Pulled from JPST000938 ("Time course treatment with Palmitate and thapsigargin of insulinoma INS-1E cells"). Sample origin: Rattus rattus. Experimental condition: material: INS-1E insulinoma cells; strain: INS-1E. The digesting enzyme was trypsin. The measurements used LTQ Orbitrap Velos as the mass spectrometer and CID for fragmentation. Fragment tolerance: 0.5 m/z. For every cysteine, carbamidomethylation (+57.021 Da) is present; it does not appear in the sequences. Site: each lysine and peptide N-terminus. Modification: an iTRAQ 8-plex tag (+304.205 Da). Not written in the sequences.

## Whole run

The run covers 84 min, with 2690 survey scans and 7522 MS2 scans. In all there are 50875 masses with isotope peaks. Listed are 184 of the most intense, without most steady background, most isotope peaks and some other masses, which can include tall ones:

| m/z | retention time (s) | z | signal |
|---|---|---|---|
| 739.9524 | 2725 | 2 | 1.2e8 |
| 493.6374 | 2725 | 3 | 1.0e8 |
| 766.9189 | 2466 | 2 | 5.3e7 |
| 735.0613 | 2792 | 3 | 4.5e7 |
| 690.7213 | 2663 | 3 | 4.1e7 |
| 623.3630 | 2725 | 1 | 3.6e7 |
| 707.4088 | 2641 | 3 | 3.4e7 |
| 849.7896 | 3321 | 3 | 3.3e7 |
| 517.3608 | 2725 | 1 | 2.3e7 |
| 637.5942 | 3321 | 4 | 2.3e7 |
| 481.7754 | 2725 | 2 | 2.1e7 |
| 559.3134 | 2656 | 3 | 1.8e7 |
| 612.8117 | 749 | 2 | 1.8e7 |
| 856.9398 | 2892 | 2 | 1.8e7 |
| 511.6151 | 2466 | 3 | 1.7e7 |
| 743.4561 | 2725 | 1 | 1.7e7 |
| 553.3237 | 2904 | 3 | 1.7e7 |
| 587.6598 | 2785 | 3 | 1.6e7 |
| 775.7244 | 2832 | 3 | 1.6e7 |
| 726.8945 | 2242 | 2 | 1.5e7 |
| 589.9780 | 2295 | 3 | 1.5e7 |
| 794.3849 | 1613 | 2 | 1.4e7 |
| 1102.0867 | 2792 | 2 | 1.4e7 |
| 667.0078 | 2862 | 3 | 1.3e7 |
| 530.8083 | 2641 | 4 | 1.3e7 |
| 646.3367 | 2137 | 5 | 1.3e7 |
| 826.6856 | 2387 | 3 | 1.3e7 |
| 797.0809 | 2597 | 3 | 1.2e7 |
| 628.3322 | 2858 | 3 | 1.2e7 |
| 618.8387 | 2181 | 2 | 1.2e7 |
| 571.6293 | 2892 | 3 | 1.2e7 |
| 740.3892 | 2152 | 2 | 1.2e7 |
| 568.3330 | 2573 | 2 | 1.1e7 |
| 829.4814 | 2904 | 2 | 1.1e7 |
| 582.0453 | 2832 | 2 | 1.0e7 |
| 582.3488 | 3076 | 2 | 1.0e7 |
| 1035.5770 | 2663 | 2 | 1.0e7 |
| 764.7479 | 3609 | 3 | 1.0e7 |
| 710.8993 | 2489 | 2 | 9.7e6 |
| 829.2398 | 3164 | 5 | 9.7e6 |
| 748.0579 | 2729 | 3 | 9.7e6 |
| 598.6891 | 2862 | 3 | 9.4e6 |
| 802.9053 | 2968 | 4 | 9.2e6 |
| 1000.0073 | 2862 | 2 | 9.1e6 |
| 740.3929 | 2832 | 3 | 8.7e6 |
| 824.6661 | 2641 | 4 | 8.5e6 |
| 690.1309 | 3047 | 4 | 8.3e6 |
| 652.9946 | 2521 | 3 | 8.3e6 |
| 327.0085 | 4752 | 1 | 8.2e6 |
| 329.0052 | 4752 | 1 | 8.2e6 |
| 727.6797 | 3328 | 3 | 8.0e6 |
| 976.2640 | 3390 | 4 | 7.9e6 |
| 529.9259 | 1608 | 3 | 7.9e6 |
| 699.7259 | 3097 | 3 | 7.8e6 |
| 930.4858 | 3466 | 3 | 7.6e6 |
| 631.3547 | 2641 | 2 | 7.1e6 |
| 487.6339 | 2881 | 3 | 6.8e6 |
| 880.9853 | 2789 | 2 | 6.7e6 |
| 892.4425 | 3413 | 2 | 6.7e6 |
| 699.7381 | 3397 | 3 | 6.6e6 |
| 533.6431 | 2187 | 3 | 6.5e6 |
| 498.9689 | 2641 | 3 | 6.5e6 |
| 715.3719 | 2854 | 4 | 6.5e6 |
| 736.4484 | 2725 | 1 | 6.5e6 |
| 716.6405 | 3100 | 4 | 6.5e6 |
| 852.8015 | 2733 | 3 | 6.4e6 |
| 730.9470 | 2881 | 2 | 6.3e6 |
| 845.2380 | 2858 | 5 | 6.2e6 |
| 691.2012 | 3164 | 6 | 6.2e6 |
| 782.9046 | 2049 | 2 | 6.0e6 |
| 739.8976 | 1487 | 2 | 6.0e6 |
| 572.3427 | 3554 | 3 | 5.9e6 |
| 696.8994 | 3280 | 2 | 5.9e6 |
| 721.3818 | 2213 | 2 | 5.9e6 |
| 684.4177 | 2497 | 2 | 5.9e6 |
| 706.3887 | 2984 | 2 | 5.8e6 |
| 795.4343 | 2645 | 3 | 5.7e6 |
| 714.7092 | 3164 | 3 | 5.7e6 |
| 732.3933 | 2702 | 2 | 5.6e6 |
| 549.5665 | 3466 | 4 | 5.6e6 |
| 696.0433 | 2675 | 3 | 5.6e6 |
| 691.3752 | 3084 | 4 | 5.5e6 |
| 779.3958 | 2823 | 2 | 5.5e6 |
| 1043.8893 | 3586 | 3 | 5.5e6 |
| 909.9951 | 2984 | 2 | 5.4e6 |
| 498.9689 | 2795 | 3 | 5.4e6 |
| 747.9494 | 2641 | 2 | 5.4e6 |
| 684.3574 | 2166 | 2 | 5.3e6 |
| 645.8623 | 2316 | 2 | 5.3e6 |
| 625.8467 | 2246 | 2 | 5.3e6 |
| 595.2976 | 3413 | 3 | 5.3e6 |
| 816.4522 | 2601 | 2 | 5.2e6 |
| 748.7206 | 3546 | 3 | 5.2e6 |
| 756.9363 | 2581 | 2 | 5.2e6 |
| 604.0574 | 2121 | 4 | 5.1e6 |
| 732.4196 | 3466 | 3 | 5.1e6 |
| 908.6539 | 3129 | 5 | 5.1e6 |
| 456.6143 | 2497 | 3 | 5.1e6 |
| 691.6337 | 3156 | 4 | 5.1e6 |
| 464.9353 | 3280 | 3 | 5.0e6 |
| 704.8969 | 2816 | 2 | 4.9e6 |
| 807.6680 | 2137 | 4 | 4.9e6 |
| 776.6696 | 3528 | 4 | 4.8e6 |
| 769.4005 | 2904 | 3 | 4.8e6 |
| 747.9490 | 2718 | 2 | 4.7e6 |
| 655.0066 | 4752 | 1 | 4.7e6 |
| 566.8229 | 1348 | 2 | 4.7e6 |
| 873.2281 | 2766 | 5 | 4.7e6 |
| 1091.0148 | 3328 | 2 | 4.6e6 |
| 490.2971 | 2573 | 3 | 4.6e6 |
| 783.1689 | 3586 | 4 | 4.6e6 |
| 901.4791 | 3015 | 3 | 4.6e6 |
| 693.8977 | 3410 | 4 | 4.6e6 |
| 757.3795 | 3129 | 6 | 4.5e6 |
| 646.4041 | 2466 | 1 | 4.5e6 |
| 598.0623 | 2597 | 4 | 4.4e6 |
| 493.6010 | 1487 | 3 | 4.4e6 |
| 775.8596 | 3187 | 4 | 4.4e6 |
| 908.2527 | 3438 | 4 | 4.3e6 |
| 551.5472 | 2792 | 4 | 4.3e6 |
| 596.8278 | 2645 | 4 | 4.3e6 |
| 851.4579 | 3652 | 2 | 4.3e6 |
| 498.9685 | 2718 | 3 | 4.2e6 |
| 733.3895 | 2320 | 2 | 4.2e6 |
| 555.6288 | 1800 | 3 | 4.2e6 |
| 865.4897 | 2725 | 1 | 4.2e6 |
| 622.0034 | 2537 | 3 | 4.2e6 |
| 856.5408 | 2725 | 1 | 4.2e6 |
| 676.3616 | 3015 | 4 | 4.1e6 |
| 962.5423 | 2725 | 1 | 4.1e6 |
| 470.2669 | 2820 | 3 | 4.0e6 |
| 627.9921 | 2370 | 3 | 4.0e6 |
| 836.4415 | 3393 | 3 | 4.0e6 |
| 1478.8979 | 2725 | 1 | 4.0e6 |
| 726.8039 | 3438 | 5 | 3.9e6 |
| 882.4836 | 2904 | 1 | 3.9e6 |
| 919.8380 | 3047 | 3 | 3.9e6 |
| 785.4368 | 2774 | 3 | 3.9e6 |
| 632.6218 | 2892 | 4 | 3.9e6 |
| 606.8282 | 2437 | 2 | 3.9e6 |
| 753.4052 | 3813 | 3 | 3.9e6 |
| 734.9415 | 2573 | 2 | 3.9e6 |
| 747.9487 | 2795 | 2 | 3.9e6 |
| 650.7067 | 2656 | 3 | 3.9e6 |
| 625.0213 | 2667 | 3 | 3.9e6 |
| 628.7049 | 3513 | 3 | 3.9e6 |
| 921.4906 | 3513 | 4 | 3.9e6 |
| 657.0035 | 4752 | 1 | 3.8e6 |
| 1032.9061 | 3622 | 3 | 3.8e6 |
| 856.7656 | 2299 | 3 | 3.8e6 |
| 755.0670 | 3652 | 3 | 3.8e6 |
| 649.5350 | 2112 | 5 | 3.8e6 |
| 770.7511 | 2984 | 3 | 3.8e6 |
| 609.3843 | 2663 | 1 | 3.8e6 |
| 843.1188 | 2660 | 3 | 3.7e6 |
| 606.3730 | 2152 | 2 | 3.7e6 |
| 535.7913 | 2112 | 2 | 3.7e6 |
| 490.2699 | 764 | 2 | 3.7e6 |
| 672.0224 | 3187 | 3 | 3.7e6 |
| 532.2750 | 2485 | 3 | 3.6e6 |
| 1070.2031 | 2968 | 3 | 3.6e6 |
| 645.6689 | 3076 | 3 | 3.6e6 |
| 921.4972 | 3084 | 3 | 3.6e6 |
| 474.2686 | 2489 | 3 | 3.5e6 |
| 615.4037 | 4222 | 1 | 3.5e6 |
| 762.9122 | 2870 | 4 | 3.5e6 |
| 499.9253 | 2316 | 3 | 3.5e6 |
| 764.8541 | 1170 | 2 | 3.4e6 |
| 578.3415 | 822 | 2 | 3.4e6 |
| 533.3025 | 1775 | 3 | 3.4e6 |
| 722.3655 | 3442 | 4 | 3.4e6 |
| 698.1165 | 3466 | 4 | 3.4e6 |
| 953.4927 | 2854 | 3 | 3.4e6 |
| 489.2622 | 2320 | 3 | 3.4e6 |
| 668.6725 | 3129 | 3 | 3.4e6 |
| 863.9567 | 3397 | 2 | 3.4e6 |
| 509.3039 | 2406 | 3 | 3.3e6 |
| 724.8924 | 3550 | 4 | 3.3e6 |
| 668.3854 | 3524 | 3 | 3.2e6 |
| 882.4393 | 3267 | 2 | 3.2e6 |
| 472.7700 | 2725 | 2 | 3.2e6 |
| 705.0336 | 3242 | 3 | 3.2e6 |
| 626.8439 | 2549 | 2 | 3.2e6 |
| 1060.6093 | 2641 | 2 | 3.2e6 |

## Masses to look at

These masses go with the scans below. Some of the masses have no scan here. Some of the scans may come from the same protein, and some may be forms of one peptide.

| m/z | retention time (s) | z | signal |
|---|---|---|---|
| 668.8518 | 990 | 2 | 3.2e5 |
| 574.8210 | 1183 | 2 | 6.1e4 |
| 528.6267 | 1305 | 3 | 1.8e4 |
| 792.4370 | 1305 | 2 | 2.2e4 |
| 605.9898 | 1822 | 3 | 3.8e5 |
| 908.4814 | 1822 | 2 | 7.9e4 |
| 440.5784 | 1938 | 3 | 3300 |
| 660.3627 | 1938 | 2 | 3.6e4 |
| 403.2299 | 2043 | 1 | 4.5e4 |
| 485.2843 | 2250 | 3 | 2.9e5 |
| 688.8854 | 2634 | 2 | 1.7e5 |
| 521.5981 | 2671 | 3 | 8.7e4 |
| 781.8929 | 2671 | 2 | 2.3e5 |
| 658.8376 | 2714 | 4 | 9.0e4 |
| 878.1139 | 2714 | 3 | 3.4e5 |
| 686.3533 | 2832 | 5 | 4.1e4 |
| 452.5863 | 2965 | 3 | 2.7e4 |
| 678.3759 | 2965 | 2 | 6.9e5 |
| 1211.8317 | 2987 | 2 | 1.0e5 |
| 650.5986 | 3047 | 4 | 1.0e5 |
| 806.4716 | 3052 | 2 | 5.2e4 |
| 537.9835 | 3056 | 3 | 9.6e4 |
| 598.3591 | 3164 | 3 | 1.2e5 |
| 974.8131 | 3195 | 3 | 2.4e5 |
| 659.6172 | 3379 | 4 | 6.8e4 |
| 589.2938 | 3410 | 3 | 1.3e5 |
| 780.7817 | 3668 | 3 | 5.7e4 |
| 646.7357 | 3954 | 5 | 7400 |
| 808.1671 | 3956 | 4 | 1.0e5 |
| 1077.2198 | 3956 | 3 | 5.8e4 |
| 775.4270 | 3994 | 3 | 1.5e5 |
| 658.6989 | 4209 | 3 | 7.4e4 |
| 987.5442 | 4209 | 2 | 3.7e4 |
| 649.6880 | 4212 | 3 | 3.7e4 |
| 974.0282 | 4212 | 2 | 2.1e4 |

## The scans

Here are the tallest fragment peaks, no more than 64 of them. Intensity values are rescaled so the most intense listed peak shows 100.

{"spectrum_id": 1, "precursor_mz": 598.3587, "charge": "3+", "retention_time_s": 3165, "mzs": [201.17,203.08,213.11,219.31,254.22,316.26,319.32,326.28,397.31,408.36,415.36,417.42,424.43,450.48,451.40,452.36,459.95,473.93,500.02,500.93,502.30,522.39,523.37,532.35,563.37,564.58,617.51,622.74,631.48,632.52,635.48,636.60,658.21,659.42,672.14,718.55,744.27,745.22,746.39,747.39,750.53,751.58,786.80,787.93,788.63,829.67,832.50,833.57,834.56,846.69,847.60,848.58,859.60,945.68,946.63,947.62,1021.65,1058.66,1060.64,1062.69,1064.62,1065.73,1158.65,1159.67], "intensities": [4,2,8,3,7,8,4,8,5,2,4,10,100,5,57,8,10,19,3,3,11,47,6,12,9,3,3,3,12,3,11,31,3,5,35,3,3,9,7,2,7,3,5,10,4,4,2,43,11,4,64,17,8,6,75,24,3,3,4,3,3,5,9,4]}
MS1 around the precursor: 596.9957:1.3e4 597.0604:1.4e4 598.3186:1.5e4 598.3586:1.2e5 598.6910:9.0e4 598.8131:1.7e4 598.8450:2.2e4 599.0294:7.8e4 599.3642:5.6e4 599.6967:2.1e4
Ion assignments: 316.26 b3++, 408.36 b5-H2O++, 417.42 b5++, 424.43 y5++, 451.40 y1, 452.36 y1 13C, 473.93 b6++, 522.39 y2, 523.37 y2 13C, 532.35 b2, 617.51 y3-H2O, 631.48 b3 or y9++, 635.48 y3, 636.60 b9++, 672.14 b10++, 718.55 b4, 750.53 y4, 751.58 y4 13C, 833.57 b5, 834.56 b5 13C, 847.60 y5, 848.58 y5 13C, 946.63 b6, 947.62 b6 13C, 1058.66 y7-NH3, 1158.65 b8, 1159.67 b8 13C
Possible identities:
#1 NLVSDIPDLAK: confident, 99%
Source protein: TIAM Rac1 associated GEF 1 (Tiam1, A0ABK0LCY7, Rattus norvegicus)

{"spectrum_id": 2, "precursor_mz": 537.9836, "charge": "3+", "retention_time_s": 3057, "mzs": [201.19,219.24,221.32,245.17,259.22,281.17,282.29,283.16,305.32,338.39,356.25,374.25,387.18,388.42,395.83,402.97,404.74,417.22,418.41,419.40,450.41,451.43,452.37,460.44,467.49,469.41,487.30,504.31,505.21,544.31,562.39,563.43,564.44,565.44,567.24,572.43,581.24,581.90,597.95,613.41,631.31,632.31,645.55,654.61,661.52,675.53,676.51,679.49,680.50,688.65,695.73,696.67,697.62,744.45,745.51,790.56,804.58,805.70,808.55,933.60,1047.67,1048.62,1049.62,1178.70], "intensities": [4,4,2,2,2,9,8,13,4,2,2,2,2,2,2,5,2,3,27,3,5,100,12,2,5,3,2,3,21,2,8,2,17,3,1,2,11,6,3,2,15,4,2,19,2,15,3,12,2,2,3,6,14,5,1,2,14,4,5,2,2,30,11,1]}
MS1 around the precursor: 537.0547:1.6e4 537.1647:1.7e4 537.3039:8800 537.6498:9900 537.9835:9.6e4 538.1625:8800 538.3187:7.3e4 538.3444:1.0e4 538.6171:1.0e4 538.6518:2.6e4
Ion assignments: 283.16 y2++, 395.83 y4-H2O++, 402.97 b5++, 418.41 b1, 419.40 b1 13C, 451.43 y1, 452.37 y1 13C, 467.49 b6++, 469.41 y5++, 544.31 b3-H2O, 562.39 b3, 563.43 b3 13C, 564.44 y2, 565.44 y2 13C, 572.43 b8-H2O++, 581.24 b8++, 597.95 y8++, 675.53 b4, 676.51 b4 13C, 679.49 y3, 680.50 y3 13C, 790.56 y4-H2O, 804.58 b5, 805.70 b5 13C, 808.55 y4, 933.60 b6, 1048.62 b7, 1049.62 b7 13C
Possible identities:
#1 ISGLEEDLK: confident, 99%
Source protein: Rho-associated protein kinase 2 (Rock2, Q62868, Rattus norvegicus)

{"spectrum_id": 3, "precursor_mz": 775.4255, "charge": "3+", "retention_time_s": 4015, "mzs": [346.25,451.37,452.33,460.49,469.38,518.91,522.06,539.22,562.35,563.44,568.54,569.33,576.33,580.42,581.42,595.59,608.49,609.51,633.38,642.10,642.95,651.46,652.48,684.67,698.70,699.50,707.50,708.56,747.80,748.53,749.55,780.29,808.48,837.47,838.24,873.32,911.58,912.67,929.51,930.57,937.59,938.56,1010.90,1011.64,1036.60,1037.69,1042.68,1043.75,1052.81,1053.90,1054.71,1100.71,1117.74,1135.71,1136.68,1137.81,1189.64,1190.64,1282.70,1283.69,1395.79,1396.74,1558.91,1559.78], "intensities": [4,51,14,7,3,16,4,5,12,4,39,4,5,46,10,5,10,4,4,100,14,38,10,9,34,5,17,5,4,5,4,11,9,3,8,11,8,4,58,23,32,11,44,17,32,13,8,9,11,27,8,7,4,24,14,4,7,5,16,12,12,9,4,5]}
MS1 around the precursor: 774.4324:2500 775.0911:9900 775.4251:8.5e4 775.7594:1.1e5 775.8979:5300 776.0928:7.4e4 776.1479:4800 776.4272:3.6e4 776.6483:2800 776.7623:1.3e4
Ion assignments: 451.37 y1, 518.91 b7++, 522.06 y6++, 562.35 y2-H2O, 568.54 b8++, 580.42 y2, 581.42 y2 13C, 595.59 y7++, 608.49 b3, 609.51 b3 13C, 642.10 b9++, 651.46 y3, 652.48 y3 13C, 698.70 b10++, 707.50 b4, 708.56 b4 13C, 748.53 y4-H2O, 780.29 b11++, 808.48 b5, 837.47 b12++, 873.32 b13++, 911.58 y5-H2O, 912.67 y5-H2O 13C, 929.51 y5, 930.57 y5 13C, 937.59 b6 or b14++, 1036.60 b7, 1037.69 b7 13C, 1042.68 y6, 1117.74 b8-H2O, 1135.71 b8, 1136.68 b8 13C, 1189.64 y7, 1190.64 y7 13C, 1282.70 b9, 1283.69 b9 13C, 1395.79 b10, 1396.74 b10 13C, 1558.91 b11
Possible identities:
#1 FGVVTEVVM[Oxidation]IYDAEK: confident, 99%
Source protein: DAZ associated protein 1 (Dazap1, A0A8I6ANV1, Rattus norvegicus)

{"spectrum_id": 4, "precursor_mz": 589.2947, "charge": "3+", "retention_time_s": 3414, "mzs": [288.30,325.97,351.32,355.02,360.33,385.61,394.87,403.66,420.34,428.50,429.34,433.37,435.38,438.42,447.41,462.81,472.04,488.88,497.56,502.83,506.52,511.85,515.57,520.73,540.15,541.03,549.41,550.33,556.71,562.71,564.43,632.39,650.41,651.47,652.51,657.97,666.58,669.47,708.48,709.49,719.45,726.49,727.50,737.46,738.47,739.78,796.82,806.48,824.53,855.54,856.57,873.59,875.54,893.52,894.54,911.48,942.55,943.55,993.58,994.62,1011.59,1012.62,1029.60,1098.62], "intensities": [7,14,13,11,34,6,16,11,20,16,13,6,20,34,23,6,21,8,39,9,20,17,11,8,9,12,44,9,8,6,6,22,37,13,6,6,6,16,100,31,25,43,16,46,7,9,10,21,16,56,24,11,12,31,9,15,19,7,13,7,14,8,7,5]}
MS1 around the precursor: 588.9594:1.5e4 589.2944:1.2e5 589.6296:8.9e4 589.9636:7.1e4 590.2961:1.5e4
Ion assignments: none
Possible identities: unknown

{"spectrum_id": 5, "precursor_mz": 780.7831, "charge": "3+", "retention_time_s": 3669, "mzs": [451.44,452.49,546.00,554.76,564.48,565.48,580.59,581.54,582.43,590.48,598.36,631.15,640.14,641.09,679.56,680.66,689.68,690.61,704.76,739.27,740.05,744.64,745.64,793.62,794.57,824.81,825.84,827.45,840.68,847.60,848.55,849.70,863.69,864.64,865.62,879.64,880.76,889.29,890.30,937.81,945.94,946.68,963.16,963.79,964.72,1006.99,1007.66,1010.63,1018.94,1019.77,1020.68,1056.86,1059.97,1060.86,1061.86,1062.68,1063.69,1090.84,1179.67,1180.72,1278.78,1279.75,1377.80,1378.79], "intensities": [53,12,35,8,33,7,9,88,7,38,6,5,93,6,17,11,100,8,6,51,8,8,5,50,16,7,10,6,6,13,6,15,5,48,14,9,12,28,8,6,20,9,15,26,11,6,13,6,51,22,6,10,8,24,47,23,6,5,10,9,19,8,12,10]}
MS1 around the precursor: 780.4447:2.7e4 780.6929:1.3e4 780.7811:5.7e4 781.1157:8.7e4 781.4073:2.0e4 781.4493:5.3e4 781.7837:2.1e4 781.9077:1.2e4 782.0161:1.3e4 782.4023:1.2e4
Ion assignments: 451.44 y1, 564.48 y2, 565.48 y2 13C, 580.59 b2, 581.54 y8++, 590.48 b8++, 631.15 b9-H2O++, 640.14 b9++, 679.56 y3, 689.68 b10++, 739.27 b11++, 793.62 y4, 794.57 y4 13C, 847.60 y5-NH3, 848.55 y5-NH3 13C, 864.64 y5, 865.62 y5 13C, 879.64 b5, 889.29 b14++, 945.94 b15++, 946.68 y6-NH3, 963.79 y6, 964.72 y6 13C, 1007.66 b6, 1179.67 b8, 1180.72 b8 13C, 1278.78 b9, 1279.75 b9 13C, 1377.80 b10, 1378.79 b10 13C
Possible identities:
#1 FQADLQTAVVVANDIK: confident, 99%
Source protein: Sperm antigen with calponin homology and coiled-coil domains 1 (Specc1, A0A0G2K5D7, Rattus norvegicus)

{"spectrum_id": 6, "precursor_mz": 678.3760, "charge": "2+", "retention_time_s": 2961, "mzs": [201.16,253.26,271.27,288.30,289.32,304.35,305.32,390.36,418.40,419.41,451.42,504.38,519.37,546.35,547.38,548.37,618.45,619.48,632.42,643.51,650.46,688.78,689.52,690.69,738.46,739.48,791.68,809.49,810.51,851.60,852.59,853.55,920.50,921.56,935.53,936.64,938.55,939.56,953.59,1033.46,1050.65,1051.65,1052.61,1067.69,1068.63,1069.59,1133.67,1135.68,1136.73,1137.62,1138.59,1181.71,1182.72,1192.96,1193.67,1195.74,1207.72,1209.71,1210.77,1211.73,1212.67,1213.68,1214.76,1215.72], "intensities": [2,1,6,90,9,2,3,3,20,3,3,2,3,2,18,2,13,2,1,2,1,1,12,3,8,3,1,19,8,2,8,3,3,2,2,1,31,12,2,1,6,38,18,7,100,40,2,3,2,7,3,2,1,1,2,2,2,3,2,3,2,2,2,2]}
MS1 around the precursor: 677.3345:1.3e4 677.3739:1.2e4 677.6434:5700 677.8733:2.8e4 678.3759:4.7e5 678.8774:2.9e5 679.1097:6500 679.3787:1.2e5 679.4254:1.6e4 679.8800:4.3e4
Ion assignments: 271.27 y2-NH3, 288.30 y2, 390.36 a1, 418.40 b1, 419.41 b1 13C, 519.37 a2, 547.38 b2, 548.37 b2 13C, 618.45 b3, 619.48 b3 13C, 689.52 b4, 690.69 b4 13C, 738.46 y6, 739.48 y6 13C, 809.49 y7, 810.51 y7 13C, 852.59 b5, 853.55 b5 13C, 920.50 y8-H2O, 935.53 b6-H2O, 936.64 b6-H2O 13C, 938.55 y8, 939.56 y8 13C, 953.59 b6, 1050.65 b7-H2O, 1068.63 b7, 1069.59 b7 13C, 1181.71 b8, 1182.72 b8 13C
Possible identities:
#1 LEAAYTDLR: confident, 99%
Source protein: Tubulin-specific chaperone A (Tbca, Q6PEC1, Rattus norvegicus)

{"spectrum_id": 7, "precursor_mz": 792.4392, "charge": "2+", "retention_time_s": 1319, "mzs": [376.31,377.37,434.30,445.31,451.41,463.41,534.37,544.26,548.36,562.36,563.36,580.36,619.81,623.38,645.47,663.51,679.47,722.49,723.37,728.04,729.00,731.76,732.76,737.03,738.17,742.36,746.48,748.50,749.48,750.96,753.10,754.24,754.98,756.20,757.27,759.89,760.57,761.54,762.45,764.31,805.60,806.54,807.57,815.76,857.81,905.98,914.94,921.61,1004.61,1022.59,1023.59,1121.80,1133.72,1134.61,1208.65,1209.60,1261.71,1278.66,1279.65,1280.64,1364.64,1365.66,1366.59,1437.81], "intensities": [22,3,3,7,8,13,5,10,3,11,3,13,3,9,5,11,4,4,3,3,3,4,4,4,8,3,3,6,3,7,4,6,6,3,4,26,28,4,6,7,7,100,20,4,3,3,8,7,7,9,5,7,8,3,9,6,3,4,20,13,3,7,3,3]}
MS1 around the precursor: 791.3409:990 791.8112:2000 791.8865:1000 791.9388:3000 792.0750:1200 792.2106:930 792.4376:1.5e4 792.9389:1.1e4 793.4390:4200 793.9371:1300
Ion assignments: 376.31 b1, 377.37 b1 13C, 434.30 y1-NH3, 445.31 b2-H2O, 451.41 y1, 463.41 b2, 534.37 a3, 562.36 b3, 580.36 y2, 645.47 b4-H2O, 663.51 b4, 760.57 b5-H2O, 761.54 b5-H2O 13C, 806.54 y4, 807.57 y4 13C, 921.61 y5, 1022.59 y6, 1023.59 y6 13C, 1121.80 y7, 1133.72 b8, 1134.61 b8 13C, 1208.65 y8, 1209.60 y8 13C
Possible identities:
#1 ASVTDPEEK: confident, 99%
Source protein: Sister chromatid cohesion protein PDS5 homolog B (Pds5b, Q6TRW4, Rattus norvegicus)

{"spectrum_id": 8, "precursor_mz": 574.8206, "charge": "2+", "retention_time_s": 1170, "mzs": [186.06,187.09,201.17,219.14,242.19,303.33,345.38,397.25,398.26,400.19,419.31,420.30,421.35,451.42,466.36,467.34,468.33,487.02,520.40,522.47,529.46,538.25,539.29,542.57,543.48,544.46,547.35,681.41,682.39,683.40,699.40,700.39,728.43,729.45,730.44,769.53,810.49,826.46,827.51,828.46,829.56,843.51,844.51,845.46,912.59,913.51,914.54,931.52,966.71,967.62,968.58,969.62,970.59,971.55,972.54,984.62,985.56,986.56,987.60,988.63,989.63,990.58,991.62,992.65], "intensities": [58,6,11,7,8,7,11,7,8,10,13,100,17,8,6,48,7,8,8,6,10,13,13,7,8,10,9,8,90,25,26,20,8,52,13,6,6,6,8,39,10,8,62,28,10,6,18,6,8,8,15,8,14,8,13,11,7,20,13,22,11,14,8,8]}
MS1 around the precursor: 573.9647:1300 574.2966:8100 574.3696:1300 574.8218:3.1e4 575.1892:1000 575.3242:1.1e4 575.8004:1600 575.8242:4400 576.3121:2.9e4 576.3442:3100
Ion assignments: none
Possible identities: no reliable match

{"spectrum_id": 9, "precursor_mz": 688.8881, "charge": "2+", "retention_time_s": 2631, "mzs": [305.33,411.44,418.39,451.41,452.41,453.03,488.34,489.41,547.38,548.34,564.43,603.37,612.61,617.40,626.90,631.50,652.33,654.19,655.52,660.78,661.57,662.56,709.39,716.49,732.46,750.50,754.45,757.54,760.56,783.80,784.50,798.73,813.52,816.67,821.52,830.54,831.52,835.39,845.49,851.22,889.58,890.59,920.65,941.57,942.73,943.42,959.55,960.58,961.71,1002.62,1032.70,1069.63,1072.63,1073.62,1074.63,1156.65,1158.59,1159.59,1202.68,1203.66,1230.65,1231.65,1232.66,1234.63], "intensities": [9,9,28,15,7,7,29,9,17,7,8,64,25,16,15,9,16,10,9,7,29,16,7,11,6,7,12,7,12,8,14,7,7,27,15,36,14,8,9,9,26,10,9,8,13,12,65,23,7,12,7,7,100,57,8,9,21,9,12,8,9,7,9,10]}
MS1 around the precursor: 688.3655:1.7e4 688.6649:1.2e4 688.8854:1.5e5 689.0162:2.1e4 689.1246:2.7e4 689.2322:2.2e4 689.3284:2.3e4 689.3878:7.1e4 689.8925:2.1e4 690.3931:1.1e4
Ion assignments: 418.39 b1, 488.34 y4, 489.41 y4 13C, 547.38 b2, 548.34 b2 13C, 617.40 y5, 661.57 b3, 662.56 b3 13C, 716.49 y6, 732.46 a4, 760.56 b4, 813.52 y7-NH3, 830.54 y7, 831.52 y7 13C, 889.58 b5, 890.59 b5 13C, 941.57 y8-H2O, 959.55 y8, 960.58 y8 13C, 1002.62 b6, 1202.68 b8, 1203.66 b8 13C
Possible identities:
#1 LENVELAER: confident, 99%
Source protein: Taxilin alpha (Txlna, B2GV14, Rattus norvegicus)

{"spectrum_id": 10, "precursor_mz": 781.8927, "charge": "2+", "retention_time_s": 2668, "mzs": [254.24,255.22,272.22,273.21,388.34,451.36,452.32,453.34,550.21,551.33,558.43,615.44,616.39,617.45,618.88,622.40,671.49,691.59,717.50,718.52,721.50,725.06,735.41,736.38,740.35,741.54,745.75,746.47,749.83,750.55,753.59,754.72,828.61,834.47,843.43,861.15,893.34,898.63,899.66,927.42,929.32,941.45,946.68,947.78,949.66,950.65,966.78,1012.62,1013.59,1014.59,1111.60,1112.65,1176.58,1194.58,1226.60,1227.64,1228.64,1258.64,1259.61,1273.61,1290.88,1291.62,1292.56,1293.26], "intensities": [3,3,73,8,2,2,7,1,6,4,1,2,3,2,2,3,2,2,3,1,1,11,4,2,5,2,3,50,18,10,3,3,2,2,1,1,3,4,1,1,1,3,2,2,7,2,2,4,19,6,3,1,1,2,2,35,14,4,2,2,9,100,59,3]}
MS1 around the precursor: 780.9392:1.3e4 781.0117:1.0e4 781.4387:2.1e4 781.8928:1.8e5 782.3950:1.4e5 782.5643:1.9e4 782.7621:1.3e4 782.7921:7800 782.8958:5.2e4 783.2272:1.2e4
Ion assignments: 254.24 y2-H2O, 255.22 y2-NH3, 272.22 y2, 452.32 b1, 453.34 b1 13C, 550.21 y4, 551.33 b2, 622.40 b3, 717.50 b4-H2O, 718.52 b4-H2O 13C, 735.41 b4, 736.38 b4 13C, 898.63 b5, 899.66 b5 13C, 941.45 y7, 1012.62 y8, 1013.59 b6, 1014.59 b6 13C, 1111.60 y9, 1112.65 y9 13C, 1176.58 b7, 1273.61 b8-H2O, 1291.62 b8, 1292.56 b8 13C
Possible identities:
#1 M[Oxidation]VALYDYDPR: confident, 99%
Source protein: RIMS binding protein 2 (Rimbp2, D4A2L1, Rattus norvegicus)

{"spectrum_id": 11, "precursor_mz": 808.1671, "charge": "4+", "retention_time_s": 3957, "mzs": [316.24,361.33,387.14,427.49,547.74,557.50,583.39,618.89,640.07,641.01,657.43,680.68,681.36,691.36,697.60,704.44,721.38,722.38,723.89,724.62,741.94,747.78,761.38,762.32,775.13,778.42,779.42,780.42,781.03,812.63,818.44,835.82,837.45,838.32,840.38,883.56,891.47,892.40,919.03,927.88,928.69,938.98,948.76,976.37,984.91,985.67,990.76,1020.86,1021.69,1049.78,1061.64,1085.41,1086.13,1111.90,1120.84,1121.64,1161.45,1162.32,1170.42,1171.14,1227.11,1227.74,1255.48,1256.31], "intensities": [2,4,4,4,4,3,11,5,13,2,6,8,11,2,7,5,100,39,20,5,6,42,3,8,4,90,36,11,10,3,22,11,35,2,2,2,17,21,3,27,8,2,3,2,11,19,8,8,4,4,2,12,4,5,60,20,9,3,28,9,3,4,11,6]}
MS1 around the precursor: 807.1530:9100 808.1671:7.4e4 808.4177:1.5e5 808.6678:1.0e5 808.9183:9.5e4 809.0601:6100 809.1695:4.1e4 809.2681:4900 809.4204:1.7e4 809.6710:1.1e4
Ion assignments: 361.33 y6++, 427.49 b6++, 583.39 b9++, 640.07 b10++, 697.60 b11++, 704.44 y6-NH3, 721.38 y6, 722.38 y6 13C, 724.62 y14++, 761.38 y7-NH3, 778.42 y7, 779.42 y7 13C, 781.03 y15++, 835.82 b13++, 891.47 y8, 892.40 b14++, 927.88 b15++, 1020.86 b17++, 1061.64 y10, 1085.41 b18++, 1120.84 b19++, 1170.42 b20++, 1255.48 b22++
Possible identities:
#1 AAHGVLLQALDEM[Oxidation]LADAEAVLGPPEHNQ: confident, 99%
Source protein: Immunity-related GTPase Q (Irgq, A0ABK0M2S5, Rattus norvegicus)

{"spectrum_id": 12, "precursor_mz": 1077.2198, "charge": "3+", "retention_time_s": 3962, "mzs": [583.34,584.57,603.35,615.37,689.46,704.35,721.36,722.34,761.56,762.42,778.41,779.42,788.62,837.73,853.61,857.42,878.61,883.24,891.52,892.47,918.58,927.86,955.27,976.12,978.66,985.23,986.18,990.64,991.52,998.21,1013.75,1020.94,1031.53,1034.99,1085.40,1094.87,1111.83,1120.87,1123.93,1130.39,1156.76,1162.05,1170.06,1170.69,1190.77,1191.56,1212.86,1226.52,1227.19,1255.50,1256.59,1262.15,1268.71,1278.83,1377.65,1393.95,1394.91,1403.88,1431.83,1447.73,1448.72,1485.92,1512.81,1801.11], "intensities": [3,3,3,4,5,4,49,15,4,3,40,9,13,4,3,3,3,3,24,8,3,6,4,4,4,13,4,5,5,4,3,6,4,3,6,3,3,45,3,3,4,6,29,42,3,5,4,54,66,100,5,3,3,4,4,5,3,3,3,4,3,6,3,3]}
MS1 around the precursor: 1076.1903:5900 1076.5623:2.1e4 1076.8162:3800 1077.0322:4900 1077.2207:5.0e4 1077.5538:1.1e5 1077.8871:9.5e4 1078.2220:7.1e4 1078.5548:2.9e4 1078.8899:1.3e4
Same neutral mass as scan 11, at another charge and at about the same time. Shared peaks include scan 11's b19++, b20++, b22++, y6, y7 and y8.
Ion assignments: 704.35 y6-NH3, 721.36 y6, 722.34 y6 13C, 778.41 y7, 779.42 y7 13C, 853.61 b6, 891.52 y8, 892.47 y8 13C, 985.23 b16++, 990.64 y9, 1094.87 b8, 1120.87 b19++, 1170.06 b20++, 1190.77 y11, 1226.52 b21++, 1255.50 b22++, 1278.83 b10, 1393.95 b11, 1394.91 b11 13C, 1447.73 y14, 1448.72 y14 13C
Possible identities:
#1 AAHGVLLQALDEM[Oxidation]LADAEAVLGPPEHNQ: confident, 99%
Source protein: Immunity-related GTPase Q (Irgq, A0ABK0M2S5, Rattus norvegicus)

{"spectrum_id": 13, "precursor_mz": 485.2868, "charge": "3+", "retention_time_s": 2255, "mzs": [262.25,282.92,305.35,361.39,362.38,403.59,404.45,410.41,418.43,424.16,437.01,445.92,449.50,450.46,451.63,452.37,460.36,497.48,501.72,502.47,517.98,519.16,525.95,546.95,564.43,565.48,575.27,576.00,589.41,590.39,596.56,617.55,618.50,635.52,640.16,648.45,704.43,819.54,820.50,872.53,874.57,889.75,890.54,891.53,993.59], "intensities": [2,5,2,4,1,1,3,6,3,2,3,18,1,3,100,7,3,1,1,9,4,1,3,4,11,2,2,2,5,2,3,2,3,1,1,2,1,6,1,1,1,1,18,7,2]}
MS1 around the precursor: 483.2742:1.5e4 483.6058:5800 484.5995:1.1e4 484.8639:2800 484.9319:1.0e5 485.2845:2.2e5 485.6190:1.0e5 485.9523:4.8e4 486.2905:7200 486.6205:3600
Ion assignments: 282.92 y2++, 410.41 b5++, 445.92 b6++, 451.63 y1, 502.47 b7++, 546.95 y7++, 564.43 y2, 565.48 y2 13C, 589.41 b3, 590.39 b3 13C, 618.50 y3-NH3, 704.43 b4, 819.54 b5, 820.50 b5 13C, 890.54 b6, 891.53 b6 13C
Possible identities:
#1 GNLDDALK: confident, 99%
Source protein: Negative regulator of ubiquitin-like proteins 1 (Nub1, A0ABK0LZ87, Rattus norvegicus)

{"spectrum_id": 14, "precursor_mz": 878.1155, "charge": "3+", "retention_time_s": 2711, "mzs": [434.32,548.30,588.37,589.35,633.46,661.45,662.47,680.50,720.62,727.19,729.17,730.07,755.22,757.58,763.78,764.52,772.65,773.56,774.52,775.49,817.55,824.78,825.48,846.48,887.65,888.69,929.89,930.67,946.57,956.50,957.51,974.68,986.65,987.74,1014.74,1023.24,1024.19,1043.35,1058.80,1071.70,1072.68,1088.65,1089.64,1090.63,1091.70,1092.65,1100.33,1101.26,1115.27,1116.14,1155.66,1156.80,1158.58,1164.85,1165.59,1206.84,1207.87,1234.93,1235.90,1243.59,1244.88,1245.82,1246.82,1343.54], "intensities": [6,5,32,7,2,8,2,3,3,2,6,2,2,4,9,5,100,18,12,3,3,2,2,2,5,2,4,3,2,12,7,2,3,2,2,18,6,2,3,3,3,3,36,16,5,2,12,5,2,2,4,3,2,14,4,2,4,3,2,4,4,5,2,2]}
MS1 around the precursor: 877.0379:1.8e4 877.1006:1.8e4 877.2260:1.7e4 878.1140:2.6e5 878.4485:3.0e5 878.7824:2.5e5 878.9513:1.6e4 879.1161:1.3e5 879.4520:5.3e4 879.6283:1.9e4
Ion assignments: 434.32 b1, 548.30 b2, 588.37 y5, 589.35 y5 13C, 661.45 b3, 662.47 b3 13C, 680.50 y11++, 763.78 y13-H2O++ or y13-NH3++, 772.65 y13++, 817.55 y7, 887.65 b5, 888.69 b5 13C, 929.89 y16++, 956.50 b14-H2O++, 974.68 b6, 986.65 y17++, 1023.24 b15++, 1058.80 b16++, 1071.70 b7-H2O, 1089.64 b7, 1090.63 b7 13C, 1100.33 y19++, 1115.27 b17++
Possible identities:
#1 ENLLLSDSPPCRENDAIQTR: confident, 99%
Source protein: Rho-associated protein kinase 2 (Rock2, Q62868, Rattus norvegicus)

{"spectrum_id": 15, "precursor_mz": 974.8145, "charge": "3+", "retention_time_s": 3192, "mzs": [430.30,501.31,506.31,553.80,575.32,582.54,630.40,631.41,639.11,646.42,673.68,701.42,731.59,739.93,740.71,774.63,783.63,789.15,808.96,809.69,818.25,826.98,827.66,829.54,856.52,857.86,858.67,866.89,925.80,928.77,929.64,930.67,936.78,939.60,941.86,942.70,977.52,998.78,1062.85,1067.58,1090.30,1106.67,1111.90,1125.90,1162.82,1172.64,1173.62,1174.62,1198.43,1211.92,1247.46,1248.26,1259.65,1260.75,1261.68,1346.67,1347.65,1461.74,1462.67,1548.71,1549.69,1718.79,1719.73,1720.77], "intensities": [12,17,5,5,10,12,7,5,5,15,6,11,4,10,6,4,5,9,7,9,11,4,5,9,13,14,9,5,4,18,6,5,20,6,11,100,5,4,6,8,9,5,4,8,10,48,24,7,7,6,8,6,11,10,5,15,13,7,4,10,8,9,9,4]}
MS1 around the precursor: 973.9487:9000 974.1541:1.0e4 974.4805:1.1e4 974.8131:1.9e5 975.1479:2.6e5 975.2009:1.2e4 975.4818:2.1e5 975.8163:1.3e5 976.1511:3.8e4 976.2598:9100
Ion assignments: 430.30 y4, 501.31 y5, 506.31 b2, 553.80 b8-H3PO4++, 575.32 b3-H3PO4, 582.54 b9-H3PO4++, 639.11 b10-H3PO4++, 646.42 b4-H3PO4, 701.42 y7, 739.93 b12-H3PO4++, 783.63 b13-H3PO4++, 789.15 b12++, 826.98 b14-H3PO4++, 829.54 y8, 856.52 b6-H3PO4, 866.89 b14-H2O++, 928.77 y18++, 998.78 b17-H3PO4++, 1062.85 b18-H3PO4++, 1067.58 b7, 1090.30 y21++, 1106.67 b8-H3PO4, 1125.90 y22++, 1162.82 b20-H3PO4++, 1172.64 y11, 1173.62 y11 13C, 1198.43 b21-H3PO4++, 1247.46 b21++, 1259.65 y12, 1260.75 y12 13C, 1261.68 b9, 1346.67 y13, 1347.65 y13 13C, 1548.71 y15, 1549.69 y15 13C, 1718.79 y17, 1719.73 y17 13C
Possible identities:
#1 SNS[Phospho]APLIHGLSDSSPVFQAEAPSAR: likely, 75%
#2 S[Phospho]NSAPLIHGLSDSSPVFQAEAPSAR: unlikely, 25%
Too few site-determining ions to place the modification firmly.
Source protein: P2R1A-PPP2R2A-interacting phosphatase regulator 1 (Pabir1, Q6AYT4, Rattus norvegicus)

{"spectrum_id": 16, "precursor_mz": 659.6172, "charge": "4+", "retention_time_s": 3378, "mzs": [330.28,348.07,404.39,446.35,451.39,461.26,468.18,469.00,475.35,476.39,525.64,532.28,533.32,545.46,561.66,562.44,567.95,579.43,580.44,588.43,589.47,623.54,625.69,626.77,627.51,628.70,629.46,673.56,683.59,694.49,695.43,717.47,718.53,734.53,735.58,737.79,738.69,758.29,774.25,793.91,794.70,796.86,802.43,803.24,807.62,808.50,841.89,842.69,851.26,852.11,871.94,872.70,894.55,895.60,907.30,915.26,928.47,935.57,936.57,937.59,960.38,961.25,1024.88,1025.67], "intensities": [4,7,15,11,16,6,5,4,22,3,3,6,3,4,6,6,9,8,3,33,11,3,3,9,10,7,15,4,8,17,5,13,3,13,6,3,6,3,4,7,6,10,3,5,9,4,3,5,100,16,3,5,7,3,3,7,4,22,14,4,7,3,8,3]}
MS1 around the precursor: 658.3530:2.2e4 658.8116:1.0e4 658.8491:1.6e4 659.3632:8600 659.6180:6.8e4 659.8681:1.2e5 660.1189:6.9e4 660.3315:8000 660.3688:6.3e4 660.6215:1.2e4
Ion assignments: 404.39 b1 or y4++, 451.39 y1, 475.35 b2, 476.39 b2 13C, 579.43 y2, 580.44 y2 13C, 588.43 b3, 589.47 b3 13C, 694.49 y3, 695.43 y3 13C, 717.47 b4, 718.53 b4 13C, 807.62 y4, 808.50 y4 13C, 851.26 y13++, 935.57 b5, 936.57 y5, 937.59 y5 13C
Possible identities:
#1 VAIEW[Dioxidation]PGANAQLLEIDQK: probable, 90%
Source protein: Engulfment and cell motility 2 (Elmo2, A0A8I6G6K9, Rattus norvegicus)

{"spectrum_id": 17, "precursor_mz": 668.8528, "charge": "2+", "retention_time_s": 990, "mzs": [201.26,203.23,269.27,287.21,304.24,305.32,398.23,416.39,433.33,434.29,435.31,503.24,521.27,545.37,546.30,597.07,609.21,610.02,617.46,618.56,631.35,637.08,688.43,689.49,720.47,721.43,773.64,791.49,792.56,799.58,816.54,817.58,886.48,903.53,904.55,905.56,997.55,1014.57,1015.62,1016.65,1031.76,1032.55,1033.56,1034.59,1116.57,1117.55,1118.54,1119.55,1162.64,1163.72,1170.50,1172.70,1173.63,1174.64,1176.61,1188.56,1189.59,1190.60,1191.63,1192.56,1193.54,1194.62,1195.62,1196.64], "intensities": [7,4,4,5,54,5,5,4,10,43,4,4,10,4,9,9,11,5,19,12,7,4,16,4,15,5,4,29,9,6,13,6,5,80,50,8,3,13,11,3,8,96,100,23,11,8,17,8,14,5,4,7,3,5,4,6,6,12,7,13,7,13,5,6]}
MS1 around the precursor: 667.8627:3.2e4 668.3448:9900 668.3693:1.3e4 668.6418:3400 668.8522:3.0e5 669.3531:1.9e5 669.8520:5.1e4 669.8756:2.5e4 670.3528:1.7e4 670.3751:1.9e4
Ion assignments: 287.21 y2-NH3, 304.24 y2, 433.33 y3, 434.29 b1, 435.31 b1 13C, 521.27 b2, 546.30 y4, 617.46 y5, 631.35 b3-H2O, 688.43 y6, 689.49 y6 13C, 720.47 b4, 721.43 b4 13C, 791.49 b5, 792.56 b5 13C, 816.54 y7, 817.58 y7 13C, 903.53 y8, 1033.56 b7, 1034.59 b7 13C, 1162.64 b8, 1163.72 b8 13C
Possible identities:
#1 ESQAALEER: confident, 99%
Source protein: Protein O-GlcNAcase (Oga, Q8VIJ5, Rattus norvegicus)

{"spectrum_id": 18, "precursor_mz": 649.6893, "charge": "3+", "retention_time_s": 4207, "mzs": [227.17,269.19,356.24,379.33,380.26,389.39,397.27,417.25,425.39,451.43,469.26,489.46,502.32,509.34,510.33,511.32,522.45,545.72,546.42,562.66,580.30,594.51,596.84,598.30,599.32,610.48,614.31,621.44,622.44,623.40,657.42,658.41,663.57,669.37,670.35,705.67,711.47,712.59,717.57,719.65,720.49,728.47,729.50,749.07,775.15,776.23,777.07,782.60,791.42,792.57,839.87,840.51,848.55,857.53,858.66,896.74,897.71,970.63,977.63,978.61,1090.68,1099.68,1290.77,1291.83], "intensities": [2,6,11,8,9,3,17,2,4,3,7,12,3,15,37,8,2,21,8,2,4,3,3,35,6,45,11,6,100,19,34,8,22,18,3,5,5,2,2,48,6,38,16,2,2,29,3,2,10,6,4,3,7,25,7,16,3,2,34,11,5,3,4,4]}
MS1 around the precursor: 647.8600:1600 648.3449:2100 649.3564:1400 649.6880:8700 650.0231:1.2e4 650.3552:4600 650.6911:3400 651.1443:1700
Ion assignments: 269.19 y2, 379.33 y3-H2O, 380.26 y3-NH3, 397.27 y3, 489.46 b6++, 509.34 b2, 510.33 y4, 511.32 y4 13C, 545.72 b7++, 594.51 a3, 610.48 b8++, 622.44 b3, 623.40 b3 13C, 657.42 y5, 658.41 y5 13C, 663.57 y11++, 719.65 b10++, 728.47 y6, 729.50 y6 13C, 776.23 b11++, 848.55 b5, 857.53 y7, 858.66 y7 13C, 896.74 b13++, 970.63 y8, 977.63 b6, 978.61 b6 13C, 1090.68 b7, 1099.68 y9, 1290.77 b9, 1291.83 b9 13C
Possible identities:
#1 GFIPEELEAFIQLH: confident, 99%
Source protein: Protein fem-1 homolog A (Fem1a, Q4V890, Rattus norvegicus)

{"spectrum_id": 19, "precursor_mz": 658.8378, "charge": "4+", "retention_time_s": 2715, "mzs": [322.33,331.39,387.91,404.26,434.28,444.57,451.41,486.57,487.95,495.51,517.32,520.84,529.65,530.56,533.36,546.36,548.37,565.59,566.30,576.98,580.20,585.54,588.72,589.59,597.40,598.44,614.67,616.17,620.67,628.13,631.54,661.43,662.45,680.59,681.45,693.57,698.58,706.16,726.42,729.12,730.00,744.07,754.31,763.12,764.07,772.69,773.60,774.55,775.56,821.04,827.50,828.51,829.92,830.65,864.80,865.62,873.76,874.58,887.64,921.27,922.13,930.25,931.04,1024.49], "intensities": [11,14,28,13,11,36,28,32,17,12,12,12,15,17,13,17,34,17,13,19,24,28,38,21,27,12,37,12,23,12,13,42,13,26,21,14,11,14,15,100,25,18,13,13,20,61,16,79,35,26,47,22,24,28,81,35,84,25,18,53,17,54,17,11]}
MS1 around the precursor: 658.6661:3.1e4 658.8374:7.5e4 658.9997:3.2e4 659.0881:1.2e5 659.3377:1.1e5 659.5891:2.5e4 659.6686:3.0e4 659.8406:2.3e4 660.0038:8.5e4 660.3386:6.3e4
Same neutral mass as scan 14, in a different charge state and at about the same time. Shared peaks include that scan's b1, b2, b3, b5, y11++, y13++ and y16++.
Ion assignments: 404.26 y3, 434.28 b1, 486.57 y12+++, 517.32 y4, 548.37 b2, 661.43 b3, 662.45 b3 13C, 680.59 y11++, 729.12 y12++, 772.69 y13++, 774.55 b4, 775.56 b4 13C, 829.92 y14++, 873.76 y15++, 887.64 b5, 930.25 y16++
Possible identities:
#1 ENLLLSDSPPCRENDAIQTR: confident, 99%
Source protein: Rho-associated protein kinase 2 (Rock2, Q62868, Rattus norvegicus)

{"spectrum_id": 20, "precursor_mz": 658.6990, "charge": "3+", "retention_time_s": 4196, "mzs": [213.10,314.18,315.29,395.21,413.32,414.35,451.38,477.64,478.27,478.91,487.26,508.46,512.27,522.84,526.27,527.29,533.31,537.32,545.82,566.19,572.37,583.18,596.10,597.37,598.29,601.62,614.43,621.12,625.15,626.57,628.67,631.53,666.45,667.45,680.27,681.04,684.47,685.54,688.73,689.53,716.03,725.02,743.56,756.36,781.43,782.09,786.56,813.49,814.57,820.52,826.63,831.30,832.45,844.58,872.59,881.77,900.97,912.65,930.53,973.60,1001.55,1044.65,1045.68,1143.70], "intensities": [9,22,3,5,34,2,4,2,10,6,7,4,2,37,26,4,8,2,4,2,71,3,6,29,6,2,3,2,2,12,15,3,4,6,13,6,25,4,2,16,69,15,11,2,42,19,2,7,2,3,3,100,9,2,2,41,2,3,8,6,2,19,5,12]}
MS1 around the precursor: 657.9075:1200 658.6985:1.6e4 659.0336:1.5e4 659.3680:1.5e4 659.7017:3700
Ion assignments: 213.10 y2, 314.18 y3, 395.21 y4-H2O, 413.32 y4, 414.35 y4 13C, 522.84 b7++, 526.27 y5, 527.29 y5 13C, 533.31 b2, 572.37 b8++, 597.37 y6, 598.29 y6 13C, 666.45 y7-H2O, 684.47 y7, 685.54 y7 13C, 689.53 b10++, 716.03 b11-H2O++, 725.02 b11++, 743.56 b4, 781.43 b12++, 813.49 y8-H2O, 814.57 y8-H2O 13C, 826.63 b5-H2O, 831.30 b13++, 844.58 b5, 881.77 b14++, 930.53 y9, 973.60 b6, 1001.55 y10, 1044.65 b7, 1045.68 b7 13C, 1143.70 b8
Possible identities:
#1 DLPITEAVFSALVTGH: confident, 99%
Source protein: Leucine-rich PPR motif-containing protein, mitochondrial (Lrpprc, Q5SGE0, Rattus norvegicus)

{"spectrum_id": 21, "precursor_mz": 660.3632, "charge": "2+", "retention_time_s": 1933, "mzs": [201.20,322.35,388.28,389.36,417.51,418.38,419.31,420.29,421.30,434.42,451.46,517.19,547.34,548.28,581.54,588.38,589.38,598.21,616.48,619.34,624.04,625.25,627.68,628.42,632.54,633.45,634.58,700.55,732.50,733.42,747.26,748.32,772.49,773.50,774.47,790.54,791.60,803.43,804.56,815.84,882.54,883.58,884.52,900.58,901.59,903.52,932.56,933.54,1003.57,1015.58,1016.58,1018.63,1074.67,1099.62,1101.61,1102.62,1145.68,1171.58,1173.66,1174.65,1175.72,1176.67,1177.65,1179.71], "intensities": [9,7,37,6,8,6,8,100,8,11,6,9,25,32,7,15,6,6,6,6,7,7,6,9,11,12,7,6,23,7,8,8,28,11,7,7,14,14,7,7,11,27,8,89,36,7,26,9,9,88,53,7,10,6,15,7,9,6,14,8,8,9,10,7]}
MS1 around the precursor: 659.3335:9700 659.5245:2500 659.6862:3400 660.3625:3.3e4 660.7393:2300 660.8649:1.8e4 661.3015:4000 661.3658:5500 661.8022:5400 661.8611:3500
Ion assignments: 388.28 y4, 389.36 y4 13C, 420.29 b1, 421.30 b1 13C, 517.19 y5, 548.28 b2, 588.38 y6, 589.38 y6 13C, 633.45 a3, 732.50 b4, 733.42 b4 13C, 772.49 y8, 773.50 y8 13C, 803.43 b5, 804.56 b5 13C, 882.54 y9-H2O, 883.58 y9-NH3, 884.52 y9-NH3 13C, 900.58 y9, 901.59 y9 13C, 932.56 b6, 933.54 b6 13C, 1003.57 b7, 1074.67 b8, 1145.68 b9
Possible identities:
#1 DQLAAEAAAR: confident, 99%
Source protein: Carboxyl-terminal PDZ ligand of neuronal nitric oxide synthase protein (Nos1ap, O54960, Rattus norvegicus)

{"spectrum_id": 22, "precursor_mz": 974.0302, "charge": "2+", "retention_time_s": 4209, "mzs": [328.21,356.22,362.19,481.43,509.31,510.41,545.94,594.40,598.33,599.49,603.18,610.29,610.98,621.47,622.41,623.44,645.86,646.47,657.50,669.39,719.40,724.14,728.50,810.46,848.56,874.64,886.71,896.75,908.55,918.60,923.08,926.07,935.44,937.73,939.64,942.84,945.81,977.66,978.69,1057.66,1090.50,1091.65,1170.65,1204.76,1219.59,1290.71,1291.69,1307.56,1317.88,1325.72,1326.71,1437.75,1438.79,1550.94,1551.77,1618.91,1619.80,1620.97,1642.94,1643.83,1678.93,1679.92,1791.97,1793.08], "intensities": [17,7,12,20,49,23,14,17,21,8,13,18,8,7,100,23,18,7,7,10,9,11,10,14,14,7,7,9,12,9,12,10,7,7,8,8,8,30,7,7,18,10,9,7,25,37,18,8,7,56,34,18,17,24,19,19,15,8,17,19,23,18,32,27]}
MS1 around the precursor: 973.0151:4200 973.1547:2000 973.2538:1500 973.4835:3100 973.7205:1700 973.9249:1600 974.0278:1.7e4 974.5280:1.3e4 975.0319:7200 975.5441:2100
The same neutral mass as scan 18, in a different charge state and at about the same time. Recurring here: scan 18's b2, b3, b5, b6, b7, b9, y5 and y6.
Ion assignments: 362.19 b1, 481.43 a2, 509.31 b2, 594.40 a3, 622.41 b3, 623.44 b3 13C, 657.50 y5, 719.40 b4, 728.50 y6, 848.56 b5, 977.66 b6, 978.69 b6 13C, 1090.50 b7, 1091.65 b7 13C, 1219.59 b8, 1290.71 b9, 1291.69 b9 13C, 1325.72 y11, 1326.71 y11 13C, 1437.75 b10, 1438.79 y12, 1550.94 b11, 1551.77 b11 13C, 1678.93 b12, 1679.92 b12 13C, 1791.97 b13, 1793.08 b13 13C
Possible identities:
#1 GFIPEELEAFIQLH: confident, 99%
Source protein: Protein fem-1 homolog A (Fem1a, Q4V890, Rattus norvegicus)

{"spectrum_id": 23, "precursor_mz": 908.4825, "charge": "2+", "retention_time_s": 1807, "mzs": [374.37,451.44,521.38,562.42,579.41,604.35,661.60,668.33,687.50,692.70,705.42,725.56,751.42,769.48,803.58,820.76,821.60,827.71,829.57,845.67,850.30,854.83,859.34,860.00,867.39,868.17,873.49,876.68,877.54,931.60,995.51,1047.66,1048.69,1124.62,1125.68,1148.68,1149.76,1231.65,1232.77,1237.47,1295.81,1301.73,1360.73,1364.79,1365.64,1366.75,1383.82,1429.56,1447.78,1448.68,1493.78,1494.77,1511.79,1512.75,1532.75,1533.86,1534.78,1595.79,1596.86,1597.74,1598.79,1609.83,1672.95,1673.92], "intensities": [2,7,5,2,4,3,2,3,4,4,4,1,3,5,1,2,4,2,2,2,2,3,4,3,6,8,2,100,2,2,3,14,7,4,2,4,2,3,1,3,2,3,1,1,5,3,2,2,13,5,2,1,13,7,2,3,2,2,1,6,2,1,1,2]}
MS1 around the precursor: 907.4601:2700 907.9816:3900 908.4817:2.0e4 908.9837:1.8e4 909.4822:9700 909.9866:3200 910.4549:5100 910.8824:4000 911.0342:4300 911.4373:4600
Ion assignments: 451.44 y1, 521.38 b2, 579.41 y2, 668.33 b3, 692.70 y3, 751.42 b4-H2O, 769.48 b4, 821.60 y4, 995.51 b6, 1047.66 y6, 1048.69 y6 13C, 1124.62 b7, 1125.68 b7 13C, 1148.68 y7, 1149.76 y7 13C, 1295.81 y8, 1365.64 b9, 1366.75 b9 13C
Possible identities:
#1 SEM[Oxidation]TPEELQK: confident, 99%
Source protein: snRNP core protein D2 (Snrpd2, A0ABK0LAP5, Rattus norvegicus)

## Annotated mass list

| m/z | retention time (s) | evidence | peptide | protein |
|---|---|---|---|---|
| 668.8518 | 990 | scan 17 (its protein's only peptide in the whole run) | ESQAALEER | Oga (rests on one peptide) |
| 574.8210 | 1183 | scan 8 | unknown | - |
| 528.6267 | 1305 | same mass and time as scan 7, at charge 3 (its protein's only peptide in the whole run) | ASVTDPEEK | Pds5b (rests on one peptide) |
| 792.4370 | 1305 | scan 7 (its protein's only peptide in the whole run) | ASVTDPEEK | Pds5b (rests on one peptide) |
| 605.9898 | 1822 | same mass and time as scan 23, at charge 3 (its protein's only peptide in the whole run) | SEM[Oxidation]TPEELQK | Snrpd2 (rests on one peptide) |
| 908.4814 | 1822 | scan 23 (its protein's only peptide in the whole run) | SEM[Oxidation]TPEELQK | Snrpd2 (rests on one peptide) |
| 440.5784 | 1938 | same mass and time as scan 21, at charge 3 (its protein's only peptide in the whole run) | DQLAAEAAAR | Nos1ap (rests on one peptide) |
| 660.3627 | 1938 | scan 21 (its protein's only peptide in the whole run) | DQLAAEAAAR | Nos1ap (rests on one peptide) |
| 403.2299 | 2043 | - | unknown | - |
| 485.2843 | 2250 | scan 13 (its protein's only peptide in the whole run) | GNLDDALK | Nub1 (rests on one peptide) |
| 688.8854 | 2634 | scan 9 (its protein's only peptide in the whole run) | LENVELAER | Txlna (rests on one peptide) |
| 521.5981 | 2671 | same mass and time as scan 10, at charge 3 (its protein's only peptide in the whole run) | M[Oxidation]VALYDYDPR | Rimbp2 (rests on one peptide) |
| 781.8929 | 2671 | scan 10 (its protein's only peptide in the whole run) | M[Oxidation]VALYDYDPR | Rimbp2 (rests on one peptide) |
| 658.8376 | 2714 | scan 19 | ENLLLSDSPPCRENDAIQTR | Rock2 |
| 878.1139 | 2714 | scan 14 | ENLLLSDSPPCRENDAIQTR | Rock2 |
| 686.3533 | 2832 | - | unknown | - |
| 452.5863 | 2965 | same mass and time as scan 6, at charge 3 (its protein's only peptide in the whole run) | LEAAYTDLR | Tbca (rests on one peptide) |
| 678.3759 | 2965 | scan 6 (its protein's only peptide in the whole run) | LEAAYTDLR | Tbca (rests on one peptide) |
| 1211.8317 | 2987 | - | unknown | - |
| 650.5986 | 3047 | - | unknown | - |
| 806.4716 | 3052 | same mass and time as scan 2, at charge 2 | ISGLEEDLK | Rock2 |
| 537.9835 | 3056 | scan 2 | ISGLEEDLK | Rock2 |
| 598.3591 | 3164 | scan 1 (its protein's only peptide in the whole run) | NLVSDIPDLAK | Tiam1 (rests on one peptide) |
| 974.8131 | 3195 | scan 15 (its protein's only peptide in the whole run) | SNS[Phospho]APLIHGLSDSSPVFQAEAPSAR (site uncertain) | Pabir1 (rests on one peptide) |
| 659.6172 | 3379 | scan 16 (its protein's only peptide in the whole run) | VAIEW[Dioxidation]PGANAQLLEIDQK | Elmo2 (rests on one peptide) |
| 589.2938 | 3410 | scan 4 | unknown | - |
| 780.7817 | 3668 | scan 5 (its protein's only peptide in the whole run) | FQADLQTAVVVANDIK | Specc1 (rests on one peptide) |
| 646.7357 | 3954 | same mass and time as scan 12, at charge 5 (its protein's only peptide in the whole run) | AAHGVLLQALDEM[Oxidation]LADAEAVLGPPEHNQ | Irgq (rests on one peptide) |
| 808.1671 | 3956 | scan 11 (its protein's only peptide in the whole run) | AAHGVLLQALDEM[Oxidation]LADAEAVLGPPEHNQ | Irgq (rests on one peptide) |
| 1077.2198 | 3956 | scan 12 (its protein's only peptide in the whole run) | AAHGVLLQALDEM[Oxidation]LADAEAVLGPPEHNQ | Irgq (rests on one peptide) |
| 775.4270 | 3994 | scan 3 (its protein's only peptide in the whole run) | FGVVTEVVM[Oxidation]IYDAEK | Dazap1 (rests on one peptide) |
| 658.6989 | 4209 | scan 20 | DLPITEAVFSALVTGH | Lrpprc |
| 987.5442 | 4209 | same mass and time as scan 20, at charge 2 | DLPITEAVFSALVTGH | Lrpprc |
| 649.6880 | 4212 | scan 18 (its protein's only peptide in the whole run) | GFIPEELEAFIQLH | Fem1a (rests on one peptide) |
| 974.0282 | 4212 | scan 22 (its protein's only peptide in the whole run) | GFIPEELEAFIQLH | Fem1a (rests on one peptide) |

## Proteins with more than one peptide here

- Scans 2, 14 and 19: 2 peptides of Rho-associated protein kinase 2 (Rock2, Q62868, Rattus norvegicus). These scans cover residues 418-437 and 648-656 of its 1388 residues.